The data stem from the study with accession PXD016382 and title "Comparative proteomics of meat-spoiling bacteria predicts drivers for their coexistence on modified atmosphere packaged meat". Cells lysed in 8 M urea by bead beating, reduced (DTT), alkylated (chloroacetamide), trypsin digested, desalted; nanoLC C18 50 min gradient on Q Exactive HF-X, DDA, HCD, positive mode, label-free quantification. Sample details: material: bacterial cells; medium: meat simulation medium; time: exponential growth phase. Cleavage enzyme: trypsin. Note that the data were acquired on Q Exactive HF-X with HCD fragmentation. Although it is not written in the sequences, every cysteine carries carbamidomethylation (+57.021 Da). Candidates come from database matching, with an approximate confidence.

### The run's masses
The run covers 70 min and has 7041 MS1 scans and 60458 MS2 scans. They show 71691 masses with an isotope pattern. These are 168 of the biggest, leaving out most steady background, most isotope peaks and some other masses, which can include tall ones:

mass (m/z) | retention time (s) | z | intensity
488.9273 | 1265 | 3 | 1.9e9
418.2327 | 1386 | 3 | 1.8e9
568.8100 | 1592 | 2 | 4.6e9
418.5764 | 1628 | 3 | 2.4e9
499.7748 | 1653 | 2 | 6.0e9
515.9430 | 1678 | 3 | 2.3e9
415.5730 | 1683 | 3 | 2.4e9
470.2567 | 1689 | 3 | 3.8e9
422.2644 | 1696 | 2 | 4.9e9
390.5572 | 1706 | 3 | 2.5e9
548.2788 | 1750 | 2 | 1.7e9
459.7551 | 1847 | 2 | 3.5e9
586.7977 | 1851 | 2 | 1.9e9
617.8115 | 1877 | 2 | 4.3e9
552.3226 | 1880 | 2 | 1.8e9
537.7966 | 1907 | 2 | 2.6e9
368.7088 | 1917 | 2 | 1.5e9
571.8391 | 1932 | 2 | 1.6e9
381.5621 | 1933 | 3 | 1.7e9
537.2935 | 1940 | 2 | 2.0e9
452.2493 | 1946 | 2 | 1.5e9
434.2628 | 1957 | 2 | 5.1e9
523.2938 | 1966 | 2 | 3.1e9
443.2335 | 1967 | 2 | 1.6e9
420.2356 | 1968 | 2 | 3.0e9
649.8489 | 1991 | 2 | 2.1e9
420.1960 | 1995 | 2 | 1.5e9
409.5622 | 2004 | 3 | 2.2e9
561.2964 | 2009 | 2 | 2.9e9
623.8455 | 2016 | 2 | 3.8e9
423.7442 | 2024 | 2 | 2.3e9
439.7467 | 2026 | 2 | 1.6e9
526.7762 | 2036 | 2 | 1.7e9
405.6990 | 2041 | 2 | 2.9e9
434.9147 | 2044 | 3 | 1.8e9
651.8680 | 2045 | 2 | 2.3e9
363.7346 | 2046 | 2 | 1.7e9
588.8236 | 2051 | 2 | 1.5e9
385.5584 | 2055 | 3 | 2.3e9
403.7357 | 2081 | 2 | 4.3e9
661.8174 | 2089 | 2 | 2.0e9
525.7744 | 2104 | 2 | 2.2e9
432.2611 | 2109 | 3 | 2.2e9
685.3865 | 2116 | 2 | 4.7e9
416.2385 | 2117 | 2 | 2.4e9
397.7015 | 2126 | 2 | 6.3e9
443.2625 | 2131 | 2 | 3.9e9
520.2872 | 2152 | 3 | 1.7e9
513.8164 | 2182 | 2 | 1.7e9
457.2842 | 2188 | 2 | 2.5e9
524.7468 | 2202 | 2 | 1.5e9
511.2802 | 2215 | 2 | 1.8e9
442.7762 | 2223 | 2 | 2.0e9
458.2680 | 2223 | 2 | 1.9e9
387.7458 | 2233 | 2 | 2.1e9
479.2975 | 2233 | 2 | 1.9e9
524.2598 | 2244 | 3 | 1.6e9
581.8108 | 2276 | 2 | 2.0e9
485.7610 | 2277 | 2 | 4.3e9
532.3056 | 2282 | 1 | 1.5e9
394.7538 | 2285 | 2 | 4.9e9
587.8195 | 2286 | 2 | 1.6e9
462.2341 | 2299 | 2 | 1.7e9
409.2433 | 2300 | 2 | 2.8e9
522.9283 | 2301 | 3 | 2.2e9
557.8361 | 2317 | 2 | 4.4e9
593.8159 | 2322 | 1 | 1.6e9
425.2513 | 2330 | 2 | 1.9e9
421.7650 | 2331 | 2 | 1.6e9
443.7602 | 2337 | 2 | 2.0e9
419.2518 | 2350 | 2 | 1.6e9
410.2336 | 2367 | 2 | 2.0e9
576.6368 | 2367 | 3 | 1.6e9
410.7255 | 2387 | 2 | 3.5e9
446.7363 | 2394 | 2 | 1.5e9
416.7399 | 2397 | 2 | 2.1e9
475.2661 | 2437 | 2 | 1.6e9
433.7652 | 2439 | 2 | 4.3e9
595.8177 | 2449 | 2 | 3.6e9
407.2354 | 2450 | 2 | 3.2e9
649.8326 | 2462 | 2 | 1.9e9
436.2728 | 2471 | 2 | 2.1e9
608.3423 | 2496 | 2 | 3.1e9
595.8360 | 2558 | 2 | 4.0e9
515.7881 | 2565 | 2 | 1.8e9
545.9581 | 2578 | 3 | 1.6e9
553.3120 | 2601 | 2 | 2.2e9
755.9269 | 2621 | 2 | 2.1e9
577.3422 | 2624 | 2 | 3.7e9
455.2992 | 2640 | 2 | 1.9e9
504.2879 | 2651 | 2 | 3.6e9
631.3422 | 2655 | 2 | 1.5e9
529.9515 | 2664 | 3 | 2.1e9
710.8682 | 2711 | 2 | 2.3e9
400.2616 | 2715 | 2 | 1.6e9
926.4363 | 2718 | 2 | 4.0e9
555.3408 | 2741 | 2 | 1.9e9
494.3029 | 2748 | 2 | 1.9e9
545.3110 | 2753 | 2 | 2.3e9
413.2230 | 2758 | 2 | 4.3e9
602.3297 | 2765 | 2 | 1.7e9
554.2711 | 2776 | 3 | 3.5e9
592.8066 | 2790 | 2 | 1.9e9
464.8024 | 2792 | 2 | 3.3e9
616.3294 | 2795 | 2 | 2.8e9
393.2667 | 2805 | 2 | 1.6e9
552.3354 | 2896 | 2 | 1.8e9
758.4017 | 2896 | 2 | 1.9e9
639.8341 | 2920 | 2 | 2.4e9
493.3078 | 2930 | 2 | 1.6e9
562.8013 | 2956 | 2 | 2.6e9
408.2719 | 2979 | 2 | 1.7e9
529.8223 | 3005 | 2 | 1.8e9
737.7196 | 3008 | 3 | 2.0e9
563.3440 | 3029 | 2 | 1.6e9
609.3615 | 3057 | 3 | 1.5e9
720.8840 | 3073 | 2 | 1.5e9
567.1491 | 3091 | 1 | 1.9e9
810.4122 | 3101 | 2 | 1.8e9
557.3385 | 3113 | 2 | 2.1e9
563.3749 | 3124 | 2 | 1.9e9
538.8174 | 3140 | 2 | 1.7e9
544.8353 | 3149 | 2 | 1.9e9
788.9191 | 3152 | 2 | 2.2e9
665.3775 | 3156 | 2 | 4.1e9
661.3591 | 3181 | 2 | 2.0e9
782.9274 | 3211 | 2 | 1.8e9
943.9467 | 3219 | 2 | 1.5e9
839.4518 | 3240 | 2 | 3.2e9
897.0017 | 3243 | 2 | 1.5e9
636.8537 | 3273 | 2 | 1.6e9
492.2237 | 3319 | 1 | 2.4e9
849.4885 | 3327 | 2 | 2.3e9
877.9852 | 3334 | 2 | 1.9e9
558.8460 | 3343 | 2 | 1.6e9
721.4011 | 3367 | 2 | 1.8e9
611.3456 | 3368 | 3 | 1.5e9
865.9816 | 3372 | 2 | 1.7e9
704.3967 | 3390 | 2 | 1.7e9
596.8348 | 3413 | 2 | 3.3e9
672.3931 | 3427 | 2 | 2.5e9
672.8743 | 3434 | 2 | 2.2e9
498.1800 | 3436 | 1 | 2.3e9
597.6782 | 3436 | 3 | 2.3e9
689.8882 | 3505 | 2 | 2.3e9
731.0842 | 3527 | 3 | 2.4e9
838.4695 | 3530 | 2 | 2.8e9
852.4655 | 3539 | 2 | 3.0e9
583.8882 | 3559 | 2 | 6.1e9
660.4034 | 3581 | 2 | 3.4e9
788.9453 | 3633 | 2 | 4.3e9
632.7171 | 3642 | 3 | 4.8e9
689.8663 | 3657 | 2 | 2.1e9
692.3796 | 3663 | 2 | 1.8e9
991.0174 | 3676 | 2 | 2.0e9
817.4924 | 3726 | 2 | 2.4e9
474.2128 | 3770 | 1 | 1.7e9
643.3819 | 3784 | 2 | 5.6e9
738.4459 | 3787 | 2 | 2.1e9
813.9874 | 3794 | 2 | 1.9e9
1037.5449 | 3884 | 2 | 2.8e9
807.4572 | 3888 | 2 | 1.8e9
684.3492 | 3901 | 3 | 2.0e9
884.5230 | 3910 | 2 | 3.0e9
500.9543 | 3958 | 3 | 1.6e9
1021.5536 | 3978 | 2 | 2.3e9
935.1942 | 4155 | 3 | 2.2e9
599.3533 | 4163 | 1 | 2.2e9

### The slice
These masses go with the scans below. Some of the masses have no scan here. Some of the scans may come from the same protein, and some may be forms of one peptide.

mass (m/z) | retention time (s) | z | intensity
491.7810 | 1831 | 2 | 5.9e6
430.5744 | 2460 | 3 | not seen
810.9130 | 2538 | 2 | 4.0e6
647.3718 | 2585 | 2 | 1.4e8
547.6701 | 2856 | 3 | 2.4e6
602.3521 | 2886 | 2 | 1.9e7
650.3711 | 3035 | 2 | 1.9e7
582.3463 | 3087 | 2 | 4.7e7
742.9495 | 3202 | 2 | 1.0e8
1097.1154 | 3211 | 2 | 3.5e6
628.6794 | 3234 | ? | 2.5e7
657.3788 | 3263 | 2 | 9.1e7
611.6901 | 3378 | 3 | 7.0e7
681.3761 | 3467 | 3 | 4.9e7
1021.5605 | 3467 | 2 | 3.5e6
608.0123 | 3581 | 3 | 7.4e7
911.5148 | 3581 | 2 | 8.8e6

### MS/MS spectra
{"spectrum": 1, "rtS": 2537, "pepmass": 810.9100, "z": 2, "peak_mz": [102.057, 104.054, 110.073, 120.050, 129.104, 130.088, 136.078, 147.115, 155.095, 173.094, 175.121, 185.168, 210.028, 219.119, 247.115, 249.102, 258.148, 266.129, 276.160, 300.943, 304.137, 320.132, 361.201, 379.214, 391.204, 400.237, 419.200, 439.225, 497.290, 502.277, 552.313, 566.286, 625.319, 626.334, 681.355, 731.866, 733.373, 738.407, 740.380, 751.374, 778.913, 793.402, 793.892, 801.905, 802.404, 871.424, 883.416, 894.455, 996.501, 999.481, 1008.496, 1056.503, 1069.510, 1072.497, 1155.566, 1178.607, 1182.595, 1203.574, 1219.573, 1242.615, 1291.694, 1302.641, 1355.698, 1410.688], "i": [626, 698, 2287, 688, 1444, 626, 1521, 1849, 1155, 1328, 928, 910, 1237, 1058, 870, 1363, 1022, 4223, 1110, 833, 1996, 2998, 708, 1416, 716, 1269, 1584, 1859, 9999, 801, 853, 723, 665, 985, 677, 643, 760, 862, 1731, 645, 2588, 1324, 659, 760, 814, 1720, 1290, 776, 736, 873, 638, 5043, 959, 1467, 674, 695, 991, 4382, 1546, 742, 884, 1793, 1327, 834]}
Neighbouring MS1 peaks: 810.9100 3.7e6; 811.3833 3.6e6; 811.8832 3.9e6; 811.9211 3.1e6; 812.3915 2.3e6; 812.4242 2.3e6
Possible sequences:
#1 HQIM[Oxidation]VISDEIYEK (prob. 99%)
Fragment assignments: 147.115 y1; 276.160 y2; 439.225 y3; 552.313 y4; 681.355 y5; 883.416 y7; 996.501 y8; 1242.615 y10; 1355.698 y11; 266.129 b2; 379.214 b3; 625.319 b5; 738.407 b6; 1069.510 b9; 1182.595 b10; 129.104 y1-18; 130.088 y1-17; 258.148 y2-18; 1178.607 y10-64; 1291.694 y11-64; 733.373 y12-18(2+); 249.102 b2-17; 361.201 b3-18; 778.913 prec-64(2+); 801.905 prec-18(2+); 802.404 prec-17(2+); 102.057 imm(E); 104.054 imm(M); 110.073 imm(H); 136.078 imm(Y)
Likely interfering peptide: TAM[Oxidation]VFGQMNEPPGAR (2+, m/z 811.39): 173.094 b2; 175.121 y1; 320.132 b3; 400.237 y4; 419.200 b4; 497.290 y5; 626.334 y6; 740.380 y7; 871.424 y8; 999.481 y9; 1056.503 y10; 1203.574 y11; 1302.641 y12

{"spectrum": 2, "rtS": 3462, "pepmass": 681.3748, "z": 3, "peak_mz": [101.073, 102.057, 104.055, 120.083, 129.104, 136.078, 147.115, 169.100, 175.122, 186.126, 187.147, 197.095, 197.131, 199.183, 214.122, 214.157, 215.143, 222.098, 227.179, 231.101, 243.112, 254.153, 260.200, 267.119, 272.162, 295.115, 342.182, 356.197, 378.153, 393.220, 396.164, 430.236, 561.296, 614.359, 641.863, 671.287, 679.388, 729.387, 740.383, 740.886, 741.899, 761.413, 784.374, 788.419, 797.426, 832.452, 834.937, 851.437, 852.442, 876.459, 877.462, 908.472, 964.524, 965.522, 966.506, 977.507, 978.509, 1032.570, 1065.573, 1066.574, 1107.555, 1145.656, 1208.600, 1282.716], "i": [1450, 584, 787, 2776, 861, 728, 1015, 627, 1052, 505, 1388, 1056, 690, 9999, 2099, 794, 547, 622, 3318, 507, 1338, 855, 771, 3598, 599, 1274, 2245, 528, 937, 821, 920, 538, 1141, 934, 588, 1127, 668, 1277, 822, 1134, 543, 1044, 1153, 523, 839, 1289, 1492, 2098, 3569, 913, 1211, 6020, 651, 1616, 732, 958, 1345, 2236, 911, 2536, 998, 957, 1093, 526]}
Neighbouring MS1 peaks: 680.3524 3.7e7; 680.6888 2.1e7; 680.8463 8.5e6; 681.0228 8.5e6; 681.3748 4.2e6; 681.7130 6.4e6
Possible sequences:
#1 LIFGEAEHISIASLGDEIK (prob. 99%)
Fragment assignments: 147.115 y1; 260.200 y2; 561.296 y5; 761.413 y7; 832.452 y8; 1032.570 y10; 1145.656 y11; 1282.716 y12; 641.863 y12(2+); 741.899 y14(2+); 834.937 y16(2+); 908.472 y17(2+); 227.179 b2; 129.104 y1-18; 797.426 y15-18(2+); 199.183 a2; 254.153 internal SIA-18; 272.162 internal SIA; 102.057 imm(E); 120.083 imm(F)

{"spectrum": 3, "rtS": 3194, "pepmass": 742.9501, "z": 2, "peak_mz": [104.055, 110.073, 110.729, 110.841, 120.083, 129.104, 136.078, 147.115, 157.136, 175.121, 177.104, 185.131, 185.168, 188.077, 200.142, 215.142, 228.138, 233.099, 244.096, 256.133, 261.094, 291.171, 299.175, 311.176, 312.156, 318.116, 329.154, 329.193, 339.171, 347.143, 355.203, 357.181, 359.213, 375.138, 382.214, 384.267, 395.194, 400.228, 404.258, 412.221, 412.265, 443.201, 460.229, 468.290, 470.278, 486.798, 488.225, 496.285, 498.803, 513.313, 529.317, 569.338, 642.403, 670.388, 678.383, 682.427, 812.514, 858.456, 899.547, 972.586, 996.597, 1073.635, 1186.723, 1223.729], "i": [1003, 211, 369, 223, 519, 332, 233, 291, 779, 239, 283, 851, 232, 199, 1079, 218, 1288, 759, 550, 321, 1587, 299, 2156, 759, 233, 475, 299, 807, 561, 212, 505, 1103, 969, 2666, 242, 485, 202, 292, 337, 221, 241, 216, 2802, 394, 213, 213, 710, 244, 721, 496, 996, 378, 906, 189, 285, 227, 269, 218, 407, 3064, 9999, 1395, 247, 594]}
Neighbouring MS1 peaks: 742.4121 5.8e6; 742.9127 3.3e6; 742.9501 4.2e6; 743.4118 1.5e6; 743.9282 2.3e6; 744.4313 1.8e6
Possible sequences:
#1 ALNITPSATLVISGK (prob. 90%)
Fragment assignments: 147.115 y1; 291.171 y3; 404.258 y4; 972.586 y10; 486.798 y10(2+); 1073.635 y11; 1186.723 y12; 185.131 b2; 299.175 b3; 412.265 b4; 513.313 b5; 129.104 y1-18; 496.285 b5-17; 157.136 a2; 384.267 a4; 256.133 internal PSA; 357.181 internal TPSA; 569.338 internal PSATLV
Likely interfering peptide: MEGGIPSAVIGLPSR (2+, m/z 742.41): 175.121 y1; 261.094 b2; 318.116 b3; 375.138 b4; 488.225 b5; 529.317 y5; 642.403 y6; 812.514 y8; 899.547 y9; 996.597 y10; 1223.729 y13

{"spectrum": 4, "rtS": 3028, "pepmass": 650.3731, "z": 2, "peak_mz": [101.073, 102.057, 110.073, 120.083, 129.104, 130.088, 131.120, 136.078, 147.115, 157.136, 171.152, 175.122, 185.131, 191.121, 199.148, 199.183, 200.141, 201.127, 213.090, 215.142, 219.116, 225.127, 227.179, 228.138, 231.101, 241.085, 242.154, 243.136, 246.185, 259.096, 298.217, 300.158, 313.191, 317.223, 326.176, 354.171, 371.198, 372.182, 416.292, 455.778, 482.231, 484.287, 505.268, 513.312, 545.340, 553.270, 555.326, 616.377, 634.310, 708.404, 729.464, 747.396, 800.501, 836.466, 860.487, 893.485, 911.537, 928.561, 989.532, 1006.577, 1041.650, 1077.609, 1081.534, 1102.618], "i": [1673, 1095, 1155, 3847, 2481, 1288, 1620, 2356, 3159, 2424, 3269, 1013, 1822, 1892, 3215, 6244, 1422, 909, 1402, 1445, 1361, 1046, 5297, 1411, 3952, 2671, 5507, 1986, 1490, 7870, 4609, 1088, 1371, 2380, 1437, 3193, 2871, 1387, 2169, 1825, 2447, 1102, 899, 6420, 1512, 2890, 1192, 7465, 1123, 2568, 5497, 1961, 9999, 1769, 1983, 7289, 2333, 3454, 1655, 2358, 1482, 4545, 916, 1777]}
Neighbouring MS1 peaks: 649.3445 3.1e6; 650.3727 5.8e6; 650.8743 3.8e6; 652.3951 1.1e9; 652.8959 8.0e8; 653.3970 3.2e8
Possible sequences:
#1 EELQAIAEVAVK (prob. 99%)
Fragment assignments: 147.115 y1; 246.185 y2; 317.223 y3; 416.292 y4; 545.340 y5; 616.377 y6; 729.464 y7; 800.501 y8; 928.561 y9; 1041.650 y10; 259.096 b2; 372.182 b3; 129.104 y1-18; 130.088 y1-17; 911.537 y9-17; 455.778 y9-18(2+); 241.085 b2-18; 354.171 b3-18; 482.231 b4-18; 553.270 b5-18; 102.057 a1; 231.101 a2; 157.136 internal AI-28; 185.131 internal AI; 215.142 internal EL-28; 225.127 internal EL-18; 242.154 internal LQ; 243.136 internal EL; 300.158 internal AEV; 313.191 internal LQA; 371.198 internal ELQ; 101.073 imm(Q)

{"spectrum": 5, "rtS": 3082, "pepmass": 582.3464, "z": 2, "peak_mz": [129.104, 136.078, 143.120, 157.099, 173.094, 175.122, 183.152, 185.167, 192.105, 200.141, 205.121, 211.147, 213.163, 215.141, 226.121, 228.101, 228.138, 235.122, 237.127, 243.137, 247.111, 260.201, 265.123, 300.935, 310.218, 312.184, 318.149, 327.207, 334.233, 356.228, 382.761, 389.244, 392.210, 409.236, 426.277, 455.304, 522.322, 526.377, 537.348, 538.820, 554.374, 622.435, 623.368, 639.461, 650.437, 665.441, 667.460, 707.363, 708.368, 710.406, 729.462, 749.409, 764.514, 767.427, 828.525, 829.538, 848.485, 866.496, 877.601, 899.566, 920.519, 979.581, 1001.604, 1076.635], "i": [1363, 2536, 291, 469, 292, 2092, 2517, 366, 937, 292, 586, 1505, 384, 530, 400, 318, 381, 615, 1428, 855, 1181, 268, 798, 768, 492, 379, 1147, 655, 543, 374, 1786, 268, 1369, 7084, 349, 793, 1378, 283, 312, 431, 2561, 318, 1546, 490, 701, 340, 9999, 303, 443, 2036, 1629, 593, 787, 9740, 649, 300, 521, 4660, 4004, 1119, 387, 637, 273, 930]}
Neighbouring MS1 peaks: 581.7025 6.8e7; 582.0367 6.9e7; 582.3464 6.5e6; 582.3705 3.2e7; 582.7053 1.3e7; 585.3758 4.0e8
Possible sequences:
#1 YTAVGGIIELK (prob. 90%)
Fragment assignments: 260.201 y2; 389.244 y3; 729.462 y7; 828.525 y8; 899.566 y9; 265.123 b2; 129.104 y1-18; 356.228 y7-18(2+); 247.111 b2-18; 318.149 b3-18; 237.127 a2; 136.078 imm(Y)
Likely interfering peptide: KNLVVLPIVGSTIPHR (3+, m/z 581.70): 175.122 y1; 312.184 y2; 409.236 y3; 455.304 b4; 522.322 y4; 554.374 b5; 623.368 y5; 667.460 b6; 710.406 y6; 764.514 b7; 767.427 y7; 866.496 y8; 877.601 b8; 979.581 y9; 1076.635 y10

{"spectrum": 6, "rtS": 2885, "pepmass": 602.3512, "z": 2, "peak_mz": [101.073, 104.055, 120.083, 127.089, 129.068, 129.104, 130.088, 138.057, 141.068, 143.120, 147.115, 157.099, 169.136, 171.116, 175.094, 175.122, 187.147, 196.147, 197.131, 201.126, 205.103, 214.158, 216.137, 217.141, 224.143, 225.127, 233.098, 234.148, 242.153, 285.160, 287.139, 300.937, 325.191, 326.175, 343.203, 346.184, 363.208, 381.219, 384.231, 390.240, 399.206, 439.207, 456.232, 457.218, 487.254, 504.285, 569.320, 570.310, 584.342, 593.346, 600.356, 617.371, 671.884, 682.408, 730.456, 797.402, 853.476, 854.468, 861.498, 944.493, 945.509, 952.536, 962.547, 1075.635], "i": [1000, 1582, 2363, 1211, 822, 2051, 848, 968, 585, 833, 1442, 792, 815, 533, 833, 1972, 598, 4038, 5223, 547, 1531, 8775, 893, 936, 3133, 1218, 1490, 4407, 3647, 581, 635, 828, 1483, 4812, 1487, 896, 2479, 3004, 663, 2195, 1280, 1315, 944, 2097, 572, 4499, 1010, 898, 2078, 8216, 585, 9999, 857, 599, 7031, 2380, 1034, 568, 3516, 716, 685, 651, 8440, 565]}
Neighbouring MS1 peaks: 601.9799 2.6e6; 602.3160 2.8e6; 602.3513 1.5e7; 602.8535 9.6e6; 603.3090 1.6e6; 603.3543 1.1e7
Possible sequences:
#1 QLTMIINGVSK (prob. 99%)
Fragment assignments: 147.115 y1; 234.148 y2; 390.240 y4; 504.285 y5; 617.371 y6; 730.456 y7; 861.498 y8; 962.547 y9; 1075.635 y10; 242.153 b2; 343.203 b3; 129.104 y1-18; 130.088 y1-17; 216.137 y2-18; 487.254 y5-17; 224.143 b2-18; 225.127 b2-17; 325.191 b3-18; 326.175 b3-17; 456.232 b4-18; 457.218 b4-17; 569.320 b5-18; 682.408 b6-18; 853.476 b8-18; 952.536 b9-18; 101.073 a1; 214.158 a2; 593.346 prec-18(2+); 157.099 internal GV; 205.103 internal TM-28; 233.098 internal TM; 285.160 internal ING; 346.184 internal LTM; 384.231 internal INGV; 104.055 imm(M)

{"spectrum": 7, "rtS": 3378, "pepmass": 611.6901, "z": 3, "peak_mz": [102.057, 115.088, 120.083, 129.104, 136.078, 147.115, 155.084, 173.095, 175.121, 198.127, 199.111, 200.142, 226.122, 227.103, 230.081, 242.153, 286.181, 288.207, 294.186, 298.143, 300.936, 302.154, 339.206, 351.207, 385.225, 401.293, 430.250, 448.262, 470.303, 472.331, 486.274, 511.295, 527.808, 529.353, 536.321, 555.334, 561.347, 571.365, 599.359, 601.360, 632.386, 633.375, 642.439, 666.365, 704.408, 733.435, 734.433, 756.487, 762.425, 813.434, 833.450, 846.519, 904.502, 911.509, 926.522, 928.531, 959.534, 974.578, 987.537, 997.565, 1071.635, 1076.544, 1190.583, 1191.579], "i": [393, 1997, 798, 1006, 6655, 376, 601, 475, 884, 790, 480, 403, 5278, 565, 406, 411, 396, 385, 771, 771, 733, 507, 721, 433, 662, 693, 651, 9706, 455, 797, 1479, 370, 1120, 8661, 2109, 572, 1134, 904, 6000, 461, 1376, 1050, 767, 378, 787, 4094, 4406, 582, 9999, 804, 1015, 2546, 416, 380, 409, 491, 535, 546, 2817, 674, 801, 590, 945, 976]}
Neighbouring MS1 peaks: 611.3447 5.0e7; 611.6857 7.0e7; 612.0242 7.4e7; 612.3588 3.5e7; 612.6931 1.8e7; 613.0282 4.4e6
Possible sequences:
#1 RLDTIYPQITAIPGFK (prob. 99%)
Fragment assignments: 147.115 y1; 294.186 y2; 351.207 y3; 448.262 y4; 561.347 y5; 632.386 y6; 733.435 y7; 846.519 y8; 974.578 y9; 1071.635 y10; 536.321 y10(2+); 385.225 b3; 486.274 b4; 599.359 b5; 762.425 b6; 987.537 b8; 129.104 y1-18; 430.250 y4-18; 527.808 y10-17(2+); 571.365 a5; 734.433 a6; 155.084 internal PG; 173.095 internal TA; 198.127 internal PQ-28; 226.122 internal PQ; 242.153 internal QI; 286.181 internal ITA; 302.154 internal PGF; 339.206 internal PQI; 511.295 internal PQITA; 120.083 imm(F); 136.078 imm(Y)
Likely interfering peptide: KLLDYAEAGDNIGALLR (3+, m/z 611.34): 175.121 y1; 288.207 y2; 401.293 y3; 470.303 b4; 472.331 y4; 529.353 y5; 642.439 y6; 704.408 b6; 756.487 y7; 833.450 b7; 928.531 y9; 1076.544 b10; 1190.583 b11

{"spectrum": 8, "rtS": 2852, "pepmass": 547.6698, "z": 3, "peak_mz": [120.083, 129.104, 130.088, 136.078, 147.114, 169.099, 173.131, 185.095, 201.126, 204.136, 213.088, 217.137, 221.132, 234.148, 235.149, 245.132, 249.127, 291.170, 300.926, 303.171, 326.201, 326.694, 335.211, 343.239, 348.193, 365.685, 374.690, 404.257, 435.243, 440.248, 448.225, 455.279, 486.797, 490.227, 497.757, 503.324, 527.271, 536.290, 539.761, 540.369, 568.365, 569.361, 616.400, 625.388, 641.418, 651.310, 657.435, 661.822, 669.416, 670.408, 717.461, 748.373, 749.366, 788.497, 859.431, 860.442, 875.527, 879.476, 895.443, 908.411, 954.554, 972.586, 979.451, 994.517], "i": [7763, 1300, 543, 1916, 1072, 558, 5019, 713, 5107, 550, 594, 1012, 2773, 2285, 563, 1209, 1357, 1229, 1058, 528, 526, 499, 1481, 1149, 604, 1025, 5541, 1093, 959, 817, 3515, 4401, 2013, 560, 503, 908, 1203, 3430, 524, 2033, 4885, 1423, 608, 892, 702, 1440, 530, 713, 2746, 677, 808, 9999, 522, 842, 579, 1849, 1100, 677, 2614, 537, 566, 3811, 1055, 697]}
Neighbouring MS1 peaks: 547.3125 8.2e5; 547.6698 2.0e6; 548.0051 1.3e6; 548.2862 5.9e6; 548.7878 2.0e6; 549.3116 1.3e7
Compared with scan 3, the neutral mass is about 156.10 Da heavier. Recurring here: scan 3's y1, y3, y4, y10 and y10(2+). Shifted by that mass: scan 3's b3 to 455.279 (b4 here), b4 to 568.365 (b5 here), b5 to 669.416 (b6 here).
Possible sequences:
#1 RALNITPSATLVISGK (prob. 99%)
Fragment assignments: 147.114 y1; 204.136 y2; 291.170 y3; 404.257 y4; 503.324 y5; 717.461 y7; 788.497 y8; 875.527 y9; 972.586 y10; 486.797 y10(2+); 455.279 b4; 568.365 b5; 669.416 b6; 335.211 b6(2+); 129.104 y1-18; 130.088 y1-17; 326.201 b6-18(2+); 326.694 b6-17(2+); 540.369 a5; 641.418 a6
Likely interfering peptide: SLFPDTPYR (2+, m/z 548.28): 201.126 b2; 435.243 y3; 536.290 y4; 748.373 y6; 895.443 y7

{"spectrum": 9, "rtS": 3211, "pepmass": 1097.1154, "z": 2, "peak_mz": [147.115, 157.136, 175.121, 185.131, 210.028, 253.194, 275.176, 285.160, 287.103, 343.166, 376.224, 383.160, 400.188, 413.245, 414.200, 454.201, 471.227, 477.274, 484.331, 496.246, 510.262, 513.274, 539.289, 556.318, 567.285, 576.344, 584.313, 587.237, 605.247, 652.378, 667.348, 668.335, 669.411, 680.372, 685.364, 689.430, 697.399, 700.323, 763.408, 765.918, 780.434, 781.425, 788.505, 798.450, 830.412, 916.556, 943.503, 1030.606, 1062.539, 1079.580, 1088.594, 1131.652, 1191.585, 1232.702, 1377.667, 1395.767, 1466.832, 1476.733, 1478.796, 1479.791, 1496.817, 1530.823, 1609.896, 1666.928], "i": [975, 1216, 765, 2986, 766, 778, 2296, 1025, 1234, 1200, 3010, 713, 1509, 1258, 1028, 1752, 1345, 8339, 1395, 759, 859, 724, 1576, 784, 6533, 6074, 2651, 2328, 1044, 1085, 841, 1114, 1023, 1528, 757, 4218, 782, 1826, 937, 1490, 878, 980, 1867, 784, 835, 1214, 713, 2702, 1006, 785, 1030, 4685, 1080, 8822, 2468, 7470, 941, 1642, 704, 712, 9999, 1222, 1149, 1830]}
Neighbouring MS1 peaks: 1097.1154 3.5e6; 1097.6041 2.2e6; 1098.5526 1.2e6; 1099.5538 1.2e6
Possible sequences:
#1 LAIDNGLTYTTNQVIVTTGAK (prob. 90%)
Fragment assignments: 147.115 y1; 275.176 y3; 376.224 y4; 477.274 y5; 576.344 y6; 689.430 y7; 788.505 y8; 916.556 y9; 1030.606 y10; 1131.652 y11; 1232.702 y12; 1395.767 y13; 1496.817 y14; 1609.896 y15; 1666.928 y16; 185.131 b2; 413.245 b4; 584.313 b6; 697.399 b7; 798.450 b8; 1478.796 y14-18; 1479.791 y14-17; 510.262 b5-17; 567.285 b6-17; 680.372 b7-17; 780.434 b8-18; 781.425 b8-17; 943.503 b9-18; 157.136 a2; 556.318 a6; 1088.594 prec-17(2+); 285.160 internal NGL; 287.103 internal DNG; 343.166 internal IDN; 400.188 internal IDNG

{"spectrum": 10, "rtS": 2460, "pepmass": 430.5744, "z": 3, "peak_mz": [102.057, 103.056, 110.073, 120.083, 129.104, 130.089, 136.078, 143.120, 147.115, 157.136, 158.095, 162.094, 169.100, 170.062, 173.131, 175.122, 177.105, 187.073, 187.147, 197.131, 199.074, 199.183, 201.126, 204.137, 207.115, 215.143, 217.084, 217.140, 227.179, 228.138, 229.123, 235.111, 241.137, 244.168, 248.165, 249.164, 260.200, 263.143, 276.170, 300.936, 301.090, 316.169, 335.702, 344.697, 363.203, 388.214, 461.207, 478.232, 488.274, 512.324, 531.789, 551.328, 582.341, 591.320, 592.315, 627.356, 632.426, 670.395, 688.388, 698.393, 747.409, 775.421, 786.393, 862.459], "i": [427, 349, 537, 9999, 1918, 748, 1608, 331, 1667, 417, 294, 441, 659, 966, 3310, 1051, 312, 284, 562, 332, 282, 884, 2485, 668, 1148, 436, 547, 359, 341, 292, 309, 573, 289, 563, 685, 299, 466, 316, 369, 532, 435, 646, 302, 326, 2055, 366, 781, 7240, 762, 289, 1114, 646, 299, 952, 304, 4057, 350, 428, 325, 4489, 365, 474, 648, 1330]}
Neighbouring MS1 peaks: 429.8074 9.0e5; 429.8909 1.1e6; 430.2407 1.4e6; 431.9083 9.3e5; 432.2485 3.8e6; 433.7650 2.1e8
Possible sequences:
#1 KIESGSIELEGK (prob. 85%)
Fragment assignments: 147.115 y1; 204.137 y2; 688.388 y6; 344.697 y6(2+); 775.421 y7; 388.214 y7(2+); 130.089 y1-17

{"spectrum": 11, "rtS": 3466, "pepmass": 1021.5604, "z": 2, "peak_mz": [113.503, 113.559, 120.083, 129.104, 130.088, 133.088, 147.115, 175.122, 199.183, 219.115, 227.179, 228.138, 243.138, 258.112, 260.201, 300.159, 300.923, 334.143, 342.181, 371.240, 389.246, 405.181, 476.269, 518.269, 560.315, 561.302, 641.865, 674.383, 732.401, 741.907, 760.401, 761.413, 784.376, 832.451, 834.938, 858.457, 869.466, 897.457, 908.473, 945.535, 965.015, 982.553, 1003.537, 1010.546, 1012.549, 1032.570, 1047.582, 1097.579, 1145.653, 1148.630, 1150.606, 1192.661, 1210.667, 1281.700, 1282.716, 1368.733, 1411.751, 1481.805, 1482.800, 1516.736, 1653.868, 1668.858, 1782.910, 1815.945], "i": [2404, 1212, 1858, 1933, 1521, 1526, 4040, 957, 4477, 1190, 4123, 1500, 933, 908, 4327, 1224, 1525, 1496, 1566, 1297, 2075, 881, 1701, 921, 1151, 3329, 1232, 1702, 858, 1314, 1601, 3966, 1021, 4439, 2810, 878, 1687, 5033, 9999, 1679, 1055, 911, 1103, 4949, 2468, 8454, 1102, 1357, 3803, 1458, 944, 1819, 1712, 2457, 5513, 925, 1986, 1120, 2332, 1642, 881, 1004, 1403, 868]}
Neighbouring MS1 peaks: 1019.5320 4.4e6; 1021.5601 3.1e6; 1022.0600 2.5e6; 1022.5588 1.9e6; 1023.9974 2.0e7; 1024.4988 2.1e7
The same neutral mass as scan 2, in a different charge state and at about the same time. The peaks in common include scan 2's y8, y10, y11, y12, y12(2+), y14(2+), y16(2+) and y17(2+).
Possible sequences:
#1 LIFGEAEHISIASLGDEIK (prob. 99%)
Fragment assignments: 147.115 y1; 260.201 y2; 389.246 y3; 561.302 y5; 674.383 y6; 761.413 y7; 832.451 y8; 945.535 y9; 1032.570 y10; 1145.653 y11; 1282.716 y12; 641.865 y12(2+); 1411.751 y13; 1482.800 y14; 741.907 y14(2+); 1668.858 y16; 834.938 y16(2+); 1815.945 y17; 908.473 y17(2+); 965.015 y18(2+); 227.179 b2; 560.315 b5; 760.401 b7; 897.457 b8; 1010.546 b9; 1097.579 b10; 1210.667 b11; 1281.700 b12; 1368.733 b13; 1481.805 b14; 1653.868 b16; 1782.910 b17; 129.104 y1-18; 130.088 y1-17; 1192.661 b11-18; 732.401 b14-18(2+); 199.183 a2; 869.466 a8; 982.553 a9; 1012.549 prec-18(2+); 243.138 internal EI; 258.112 internal GEA; 334.143 internal FGE; 405.181 internal FGEA; 120.083 imm(F)

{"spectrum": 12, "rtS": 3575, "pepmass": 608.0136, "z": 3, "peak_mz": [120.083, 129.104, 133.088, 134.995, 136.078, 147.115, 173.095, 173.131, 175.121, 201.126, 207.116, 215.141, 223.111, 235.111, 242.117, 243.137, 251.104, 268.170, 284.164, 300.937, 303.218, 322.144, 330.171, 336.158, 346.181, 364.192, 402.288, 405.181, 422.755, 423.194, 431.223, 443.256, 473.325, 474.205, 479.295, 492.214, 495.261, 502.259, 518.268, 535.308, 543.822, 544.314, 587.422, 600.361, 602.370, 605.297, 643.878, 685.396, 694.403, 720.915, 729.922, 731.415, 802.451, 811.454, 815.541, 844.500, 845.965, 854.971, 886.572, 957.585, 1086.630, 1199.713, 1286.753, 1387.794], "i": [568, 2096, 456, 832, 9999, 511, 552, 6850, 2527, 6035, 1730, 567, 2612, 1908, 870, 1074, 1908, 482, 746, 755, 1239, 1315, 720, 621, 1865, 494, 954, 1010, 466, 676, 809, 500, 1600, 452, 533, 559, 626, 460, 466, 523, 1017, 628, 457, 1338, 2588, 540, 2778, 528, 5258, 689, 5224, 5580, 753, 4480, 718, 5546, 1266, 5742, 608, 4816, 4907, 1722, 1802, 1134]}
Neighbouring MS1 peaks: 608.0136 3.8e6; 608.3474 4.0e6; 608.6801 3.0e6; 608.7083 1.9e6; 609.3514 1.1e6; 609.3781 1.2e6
Possible sequences:
#1 ISYATSLELLEEAVKR (prob. 99%)
Fragment assignments: 175.121 y1; 303.218 y2; 402.288 y3; 473.325 y4; 602.370 y5; 731.415 y6; 844.500 y7; 422.755 y7(2+); 957.585 y8; 479.295 y8(2+); 1086.630 y9; 543.822 y9(2+); 1199.713 y10; 600.361 y10(2+); 1286.753 y11; 643.878 y11(2+); 1387.794 y12; 694.403 y12(2+); 729.922 y13(2+); 811.454 y14(2+); 854.971 y15(2+); 201.126 b2; 364.192 b3; 535.308 y9-17(2+); 685.396 y12-18(2+); 720.915 y13-18(2+); 802.451 y14-18(2+); 845.965 y15-18(2+); 346.181 b3-18; 518.268 b5-18; 605.297 b6-18; 173.131 a2; 173.095 internal AT; 207.116 internal YA-28; 215.141 internal LE-28; 223.111 internal SY-28; 235.111 internal YA; 243.137 internal LE; 251.104 internal SY; 322.144 internal SYA; 330.171 internal SLE; 336.158 internal YAT; 423.194 internal SYAT; 443.256 internal SLEL; 136.078 imm(Y)

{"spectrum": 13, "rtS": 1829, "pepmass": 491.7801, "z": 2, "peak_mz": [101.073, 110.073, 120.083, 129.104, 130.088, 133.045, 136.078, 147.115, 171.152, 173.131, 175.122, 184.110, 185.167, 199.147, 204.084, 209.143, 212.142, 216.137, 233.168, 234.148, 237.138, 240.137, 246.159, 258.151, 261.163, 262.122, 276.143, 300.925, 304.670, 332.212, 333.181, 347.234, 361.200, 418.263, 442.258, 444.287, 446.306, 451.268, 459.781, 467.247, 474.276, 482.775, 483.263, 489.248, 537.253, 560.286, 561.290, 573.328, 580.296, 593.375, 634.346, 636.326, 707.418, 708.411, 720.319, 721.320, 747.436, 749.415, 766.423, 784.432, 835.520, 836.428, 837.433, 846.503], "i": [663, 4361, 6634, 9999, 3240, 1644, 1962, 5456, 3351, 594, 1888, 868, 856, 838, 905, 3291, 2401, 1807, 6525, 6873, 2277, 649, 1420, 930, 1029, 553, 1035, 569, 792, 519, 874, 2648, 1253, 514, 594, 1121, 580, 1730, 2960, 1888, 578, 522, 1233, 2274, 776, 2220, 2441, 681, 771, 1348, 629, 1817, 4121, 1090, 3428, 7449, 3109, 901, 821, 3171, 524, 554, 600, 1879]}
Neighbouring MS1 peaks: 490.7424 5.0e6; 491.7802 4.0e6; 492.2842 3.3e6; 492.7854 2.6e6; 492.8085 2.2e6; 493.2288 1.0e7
Possible sequences:
#1 M[Oxidation]KNFVISK (prob. 99%)
Fragment assignments: 147.115 y1; 234.148 y2; 347.234 y3; 446.306 y4; 593.375 y5; 707.418 y6; 835.520 y7; 418.263 y7(2+); 276.143 b2; 537.253 b4; 636.326 b5; 749.415 b6; 129.104 y1-18; 130.088 y1-17; 216.137 y2-18; 212.142 b2-64; 459.781 prec-64(2+); 482.775 prec-18(2+); 483.263 prec-17(2+); 474.276 internal NFVI; 120.083 imm(F)

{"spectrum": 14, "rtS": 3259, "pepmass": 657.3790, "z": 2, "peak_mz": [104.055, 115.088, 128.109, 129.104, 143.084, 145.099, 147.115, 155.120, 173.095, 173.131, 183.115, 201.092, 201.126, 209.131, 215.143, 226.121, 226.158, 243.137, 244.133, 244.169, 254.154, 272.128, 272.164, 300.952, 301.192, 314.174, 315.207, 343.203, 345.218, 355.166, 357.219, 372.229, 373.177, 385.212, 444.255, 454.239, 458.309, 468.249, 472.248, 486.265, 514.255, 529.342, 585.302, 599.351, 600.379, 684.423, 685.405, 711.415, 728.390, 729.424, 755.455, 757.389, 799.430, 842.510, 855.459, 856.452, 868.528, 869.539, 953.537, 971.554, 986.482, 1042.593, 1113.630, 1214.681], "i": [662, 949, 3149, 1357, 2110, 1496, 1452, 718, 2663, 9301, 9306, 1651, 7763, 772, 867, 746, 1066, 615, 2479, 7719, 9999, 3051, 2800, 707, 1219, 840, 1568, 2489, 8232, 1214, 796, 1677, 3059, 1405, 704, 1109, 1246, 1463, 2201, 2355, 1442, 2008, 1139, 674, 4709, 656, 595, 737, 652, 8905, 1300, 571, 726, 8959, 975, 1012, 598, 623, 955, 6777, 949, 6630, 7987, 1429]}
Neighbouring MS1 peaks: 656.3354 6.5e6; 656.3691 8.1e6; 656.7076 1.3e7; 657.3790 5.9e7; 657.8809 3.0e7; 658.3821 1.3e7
Possible sequences:
#1 VTAAEIEAAITPK (prob. 99%)
Fragment assignments: 147.115 y1; 244.169 y2; 345.218 y3; 529.342 y5; 600.379 y6; 729.424 y7; 842.510 y8; 971.554 y9; 1042.593 y10; 1113.630 y11; 1214.681 y12; 201.126 b2; 272.164 b3; 343.203 b4; 472.248 b5; 856.452 b9; 129.104 y1-18; 226.158 y2-18; 711.415 y7-18; 953.537 y9-18; 183.115 b2-18; 254.154 b3-18; 454.239 b5-18; 173.131 a2; 315.207 a4; 444.255 a5; 115.088 internal AA-28; 143.084 internal AA; 145.099 internal TA-28; 173.095 internal TA; 215.143 internal IT; 226.121 internal TAA-18; 243.137 internal EI; 244.133 internal TAA; 272.128 internal AAE; 314.174 internal AEI; 357.219 internal AAIT; 373.177 internal TAAE; 385.212 internal AAEI

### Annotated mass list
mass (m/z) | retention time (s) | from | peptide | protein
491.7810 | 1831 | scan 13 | M[Oxidation]KNFVISK | aspB
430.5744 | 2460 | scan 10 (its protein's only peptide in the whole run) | KIESGSIELEGK | ABC transporter ATP-binding protein (A0AAW9K6I4) (rests on one peptide)
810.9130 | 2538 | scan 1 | HQIM[Oxidation]VISDEIYEK | aspB
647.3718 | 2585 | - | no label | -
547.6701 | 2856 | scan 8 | RALNITPSATLVISGK | aspB
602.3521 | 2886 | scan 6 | QLTMIINGVSK | aspB
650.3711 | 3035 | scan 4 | EELQAIAEVAVK | aspB
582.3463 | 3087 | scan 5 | YTAVGGIIELK | aspB
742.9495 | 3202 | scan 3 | ALNITPSATLVISGK | aspB
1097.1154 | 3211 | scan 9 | LAIDNGLTYTTNQVIVTTGAK | aspB
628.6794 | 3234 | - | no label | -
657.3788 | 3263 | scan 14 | VTAAEIEAAITPK | aspB
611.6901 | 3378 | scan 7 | RLDTIYPQITAIPGFK | aspB
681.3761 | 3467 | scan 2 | LIFGEAEHISIASLGDEIK | aspB
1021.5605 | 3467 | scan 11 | LIFGEAEHISIASLGDEIK | aspB
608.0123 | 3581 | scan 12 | ISYATSLELLEEAVKR | aspB
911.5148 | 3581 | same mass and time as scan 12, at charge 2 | ISYATSLELLEEAVKR | aspB

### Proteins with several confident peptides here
- Scans 1, 2, 3, 4, 5, 6, 7, 8, 9, 11, 12, 13 and 14: 12 peptides of Aminotransferase (aspB, A0A1D2K806). These scans cover residues 8-23, 65-75, 82-102, 153-165, 185-239, 301-316 and 371-394 of its 396 residues.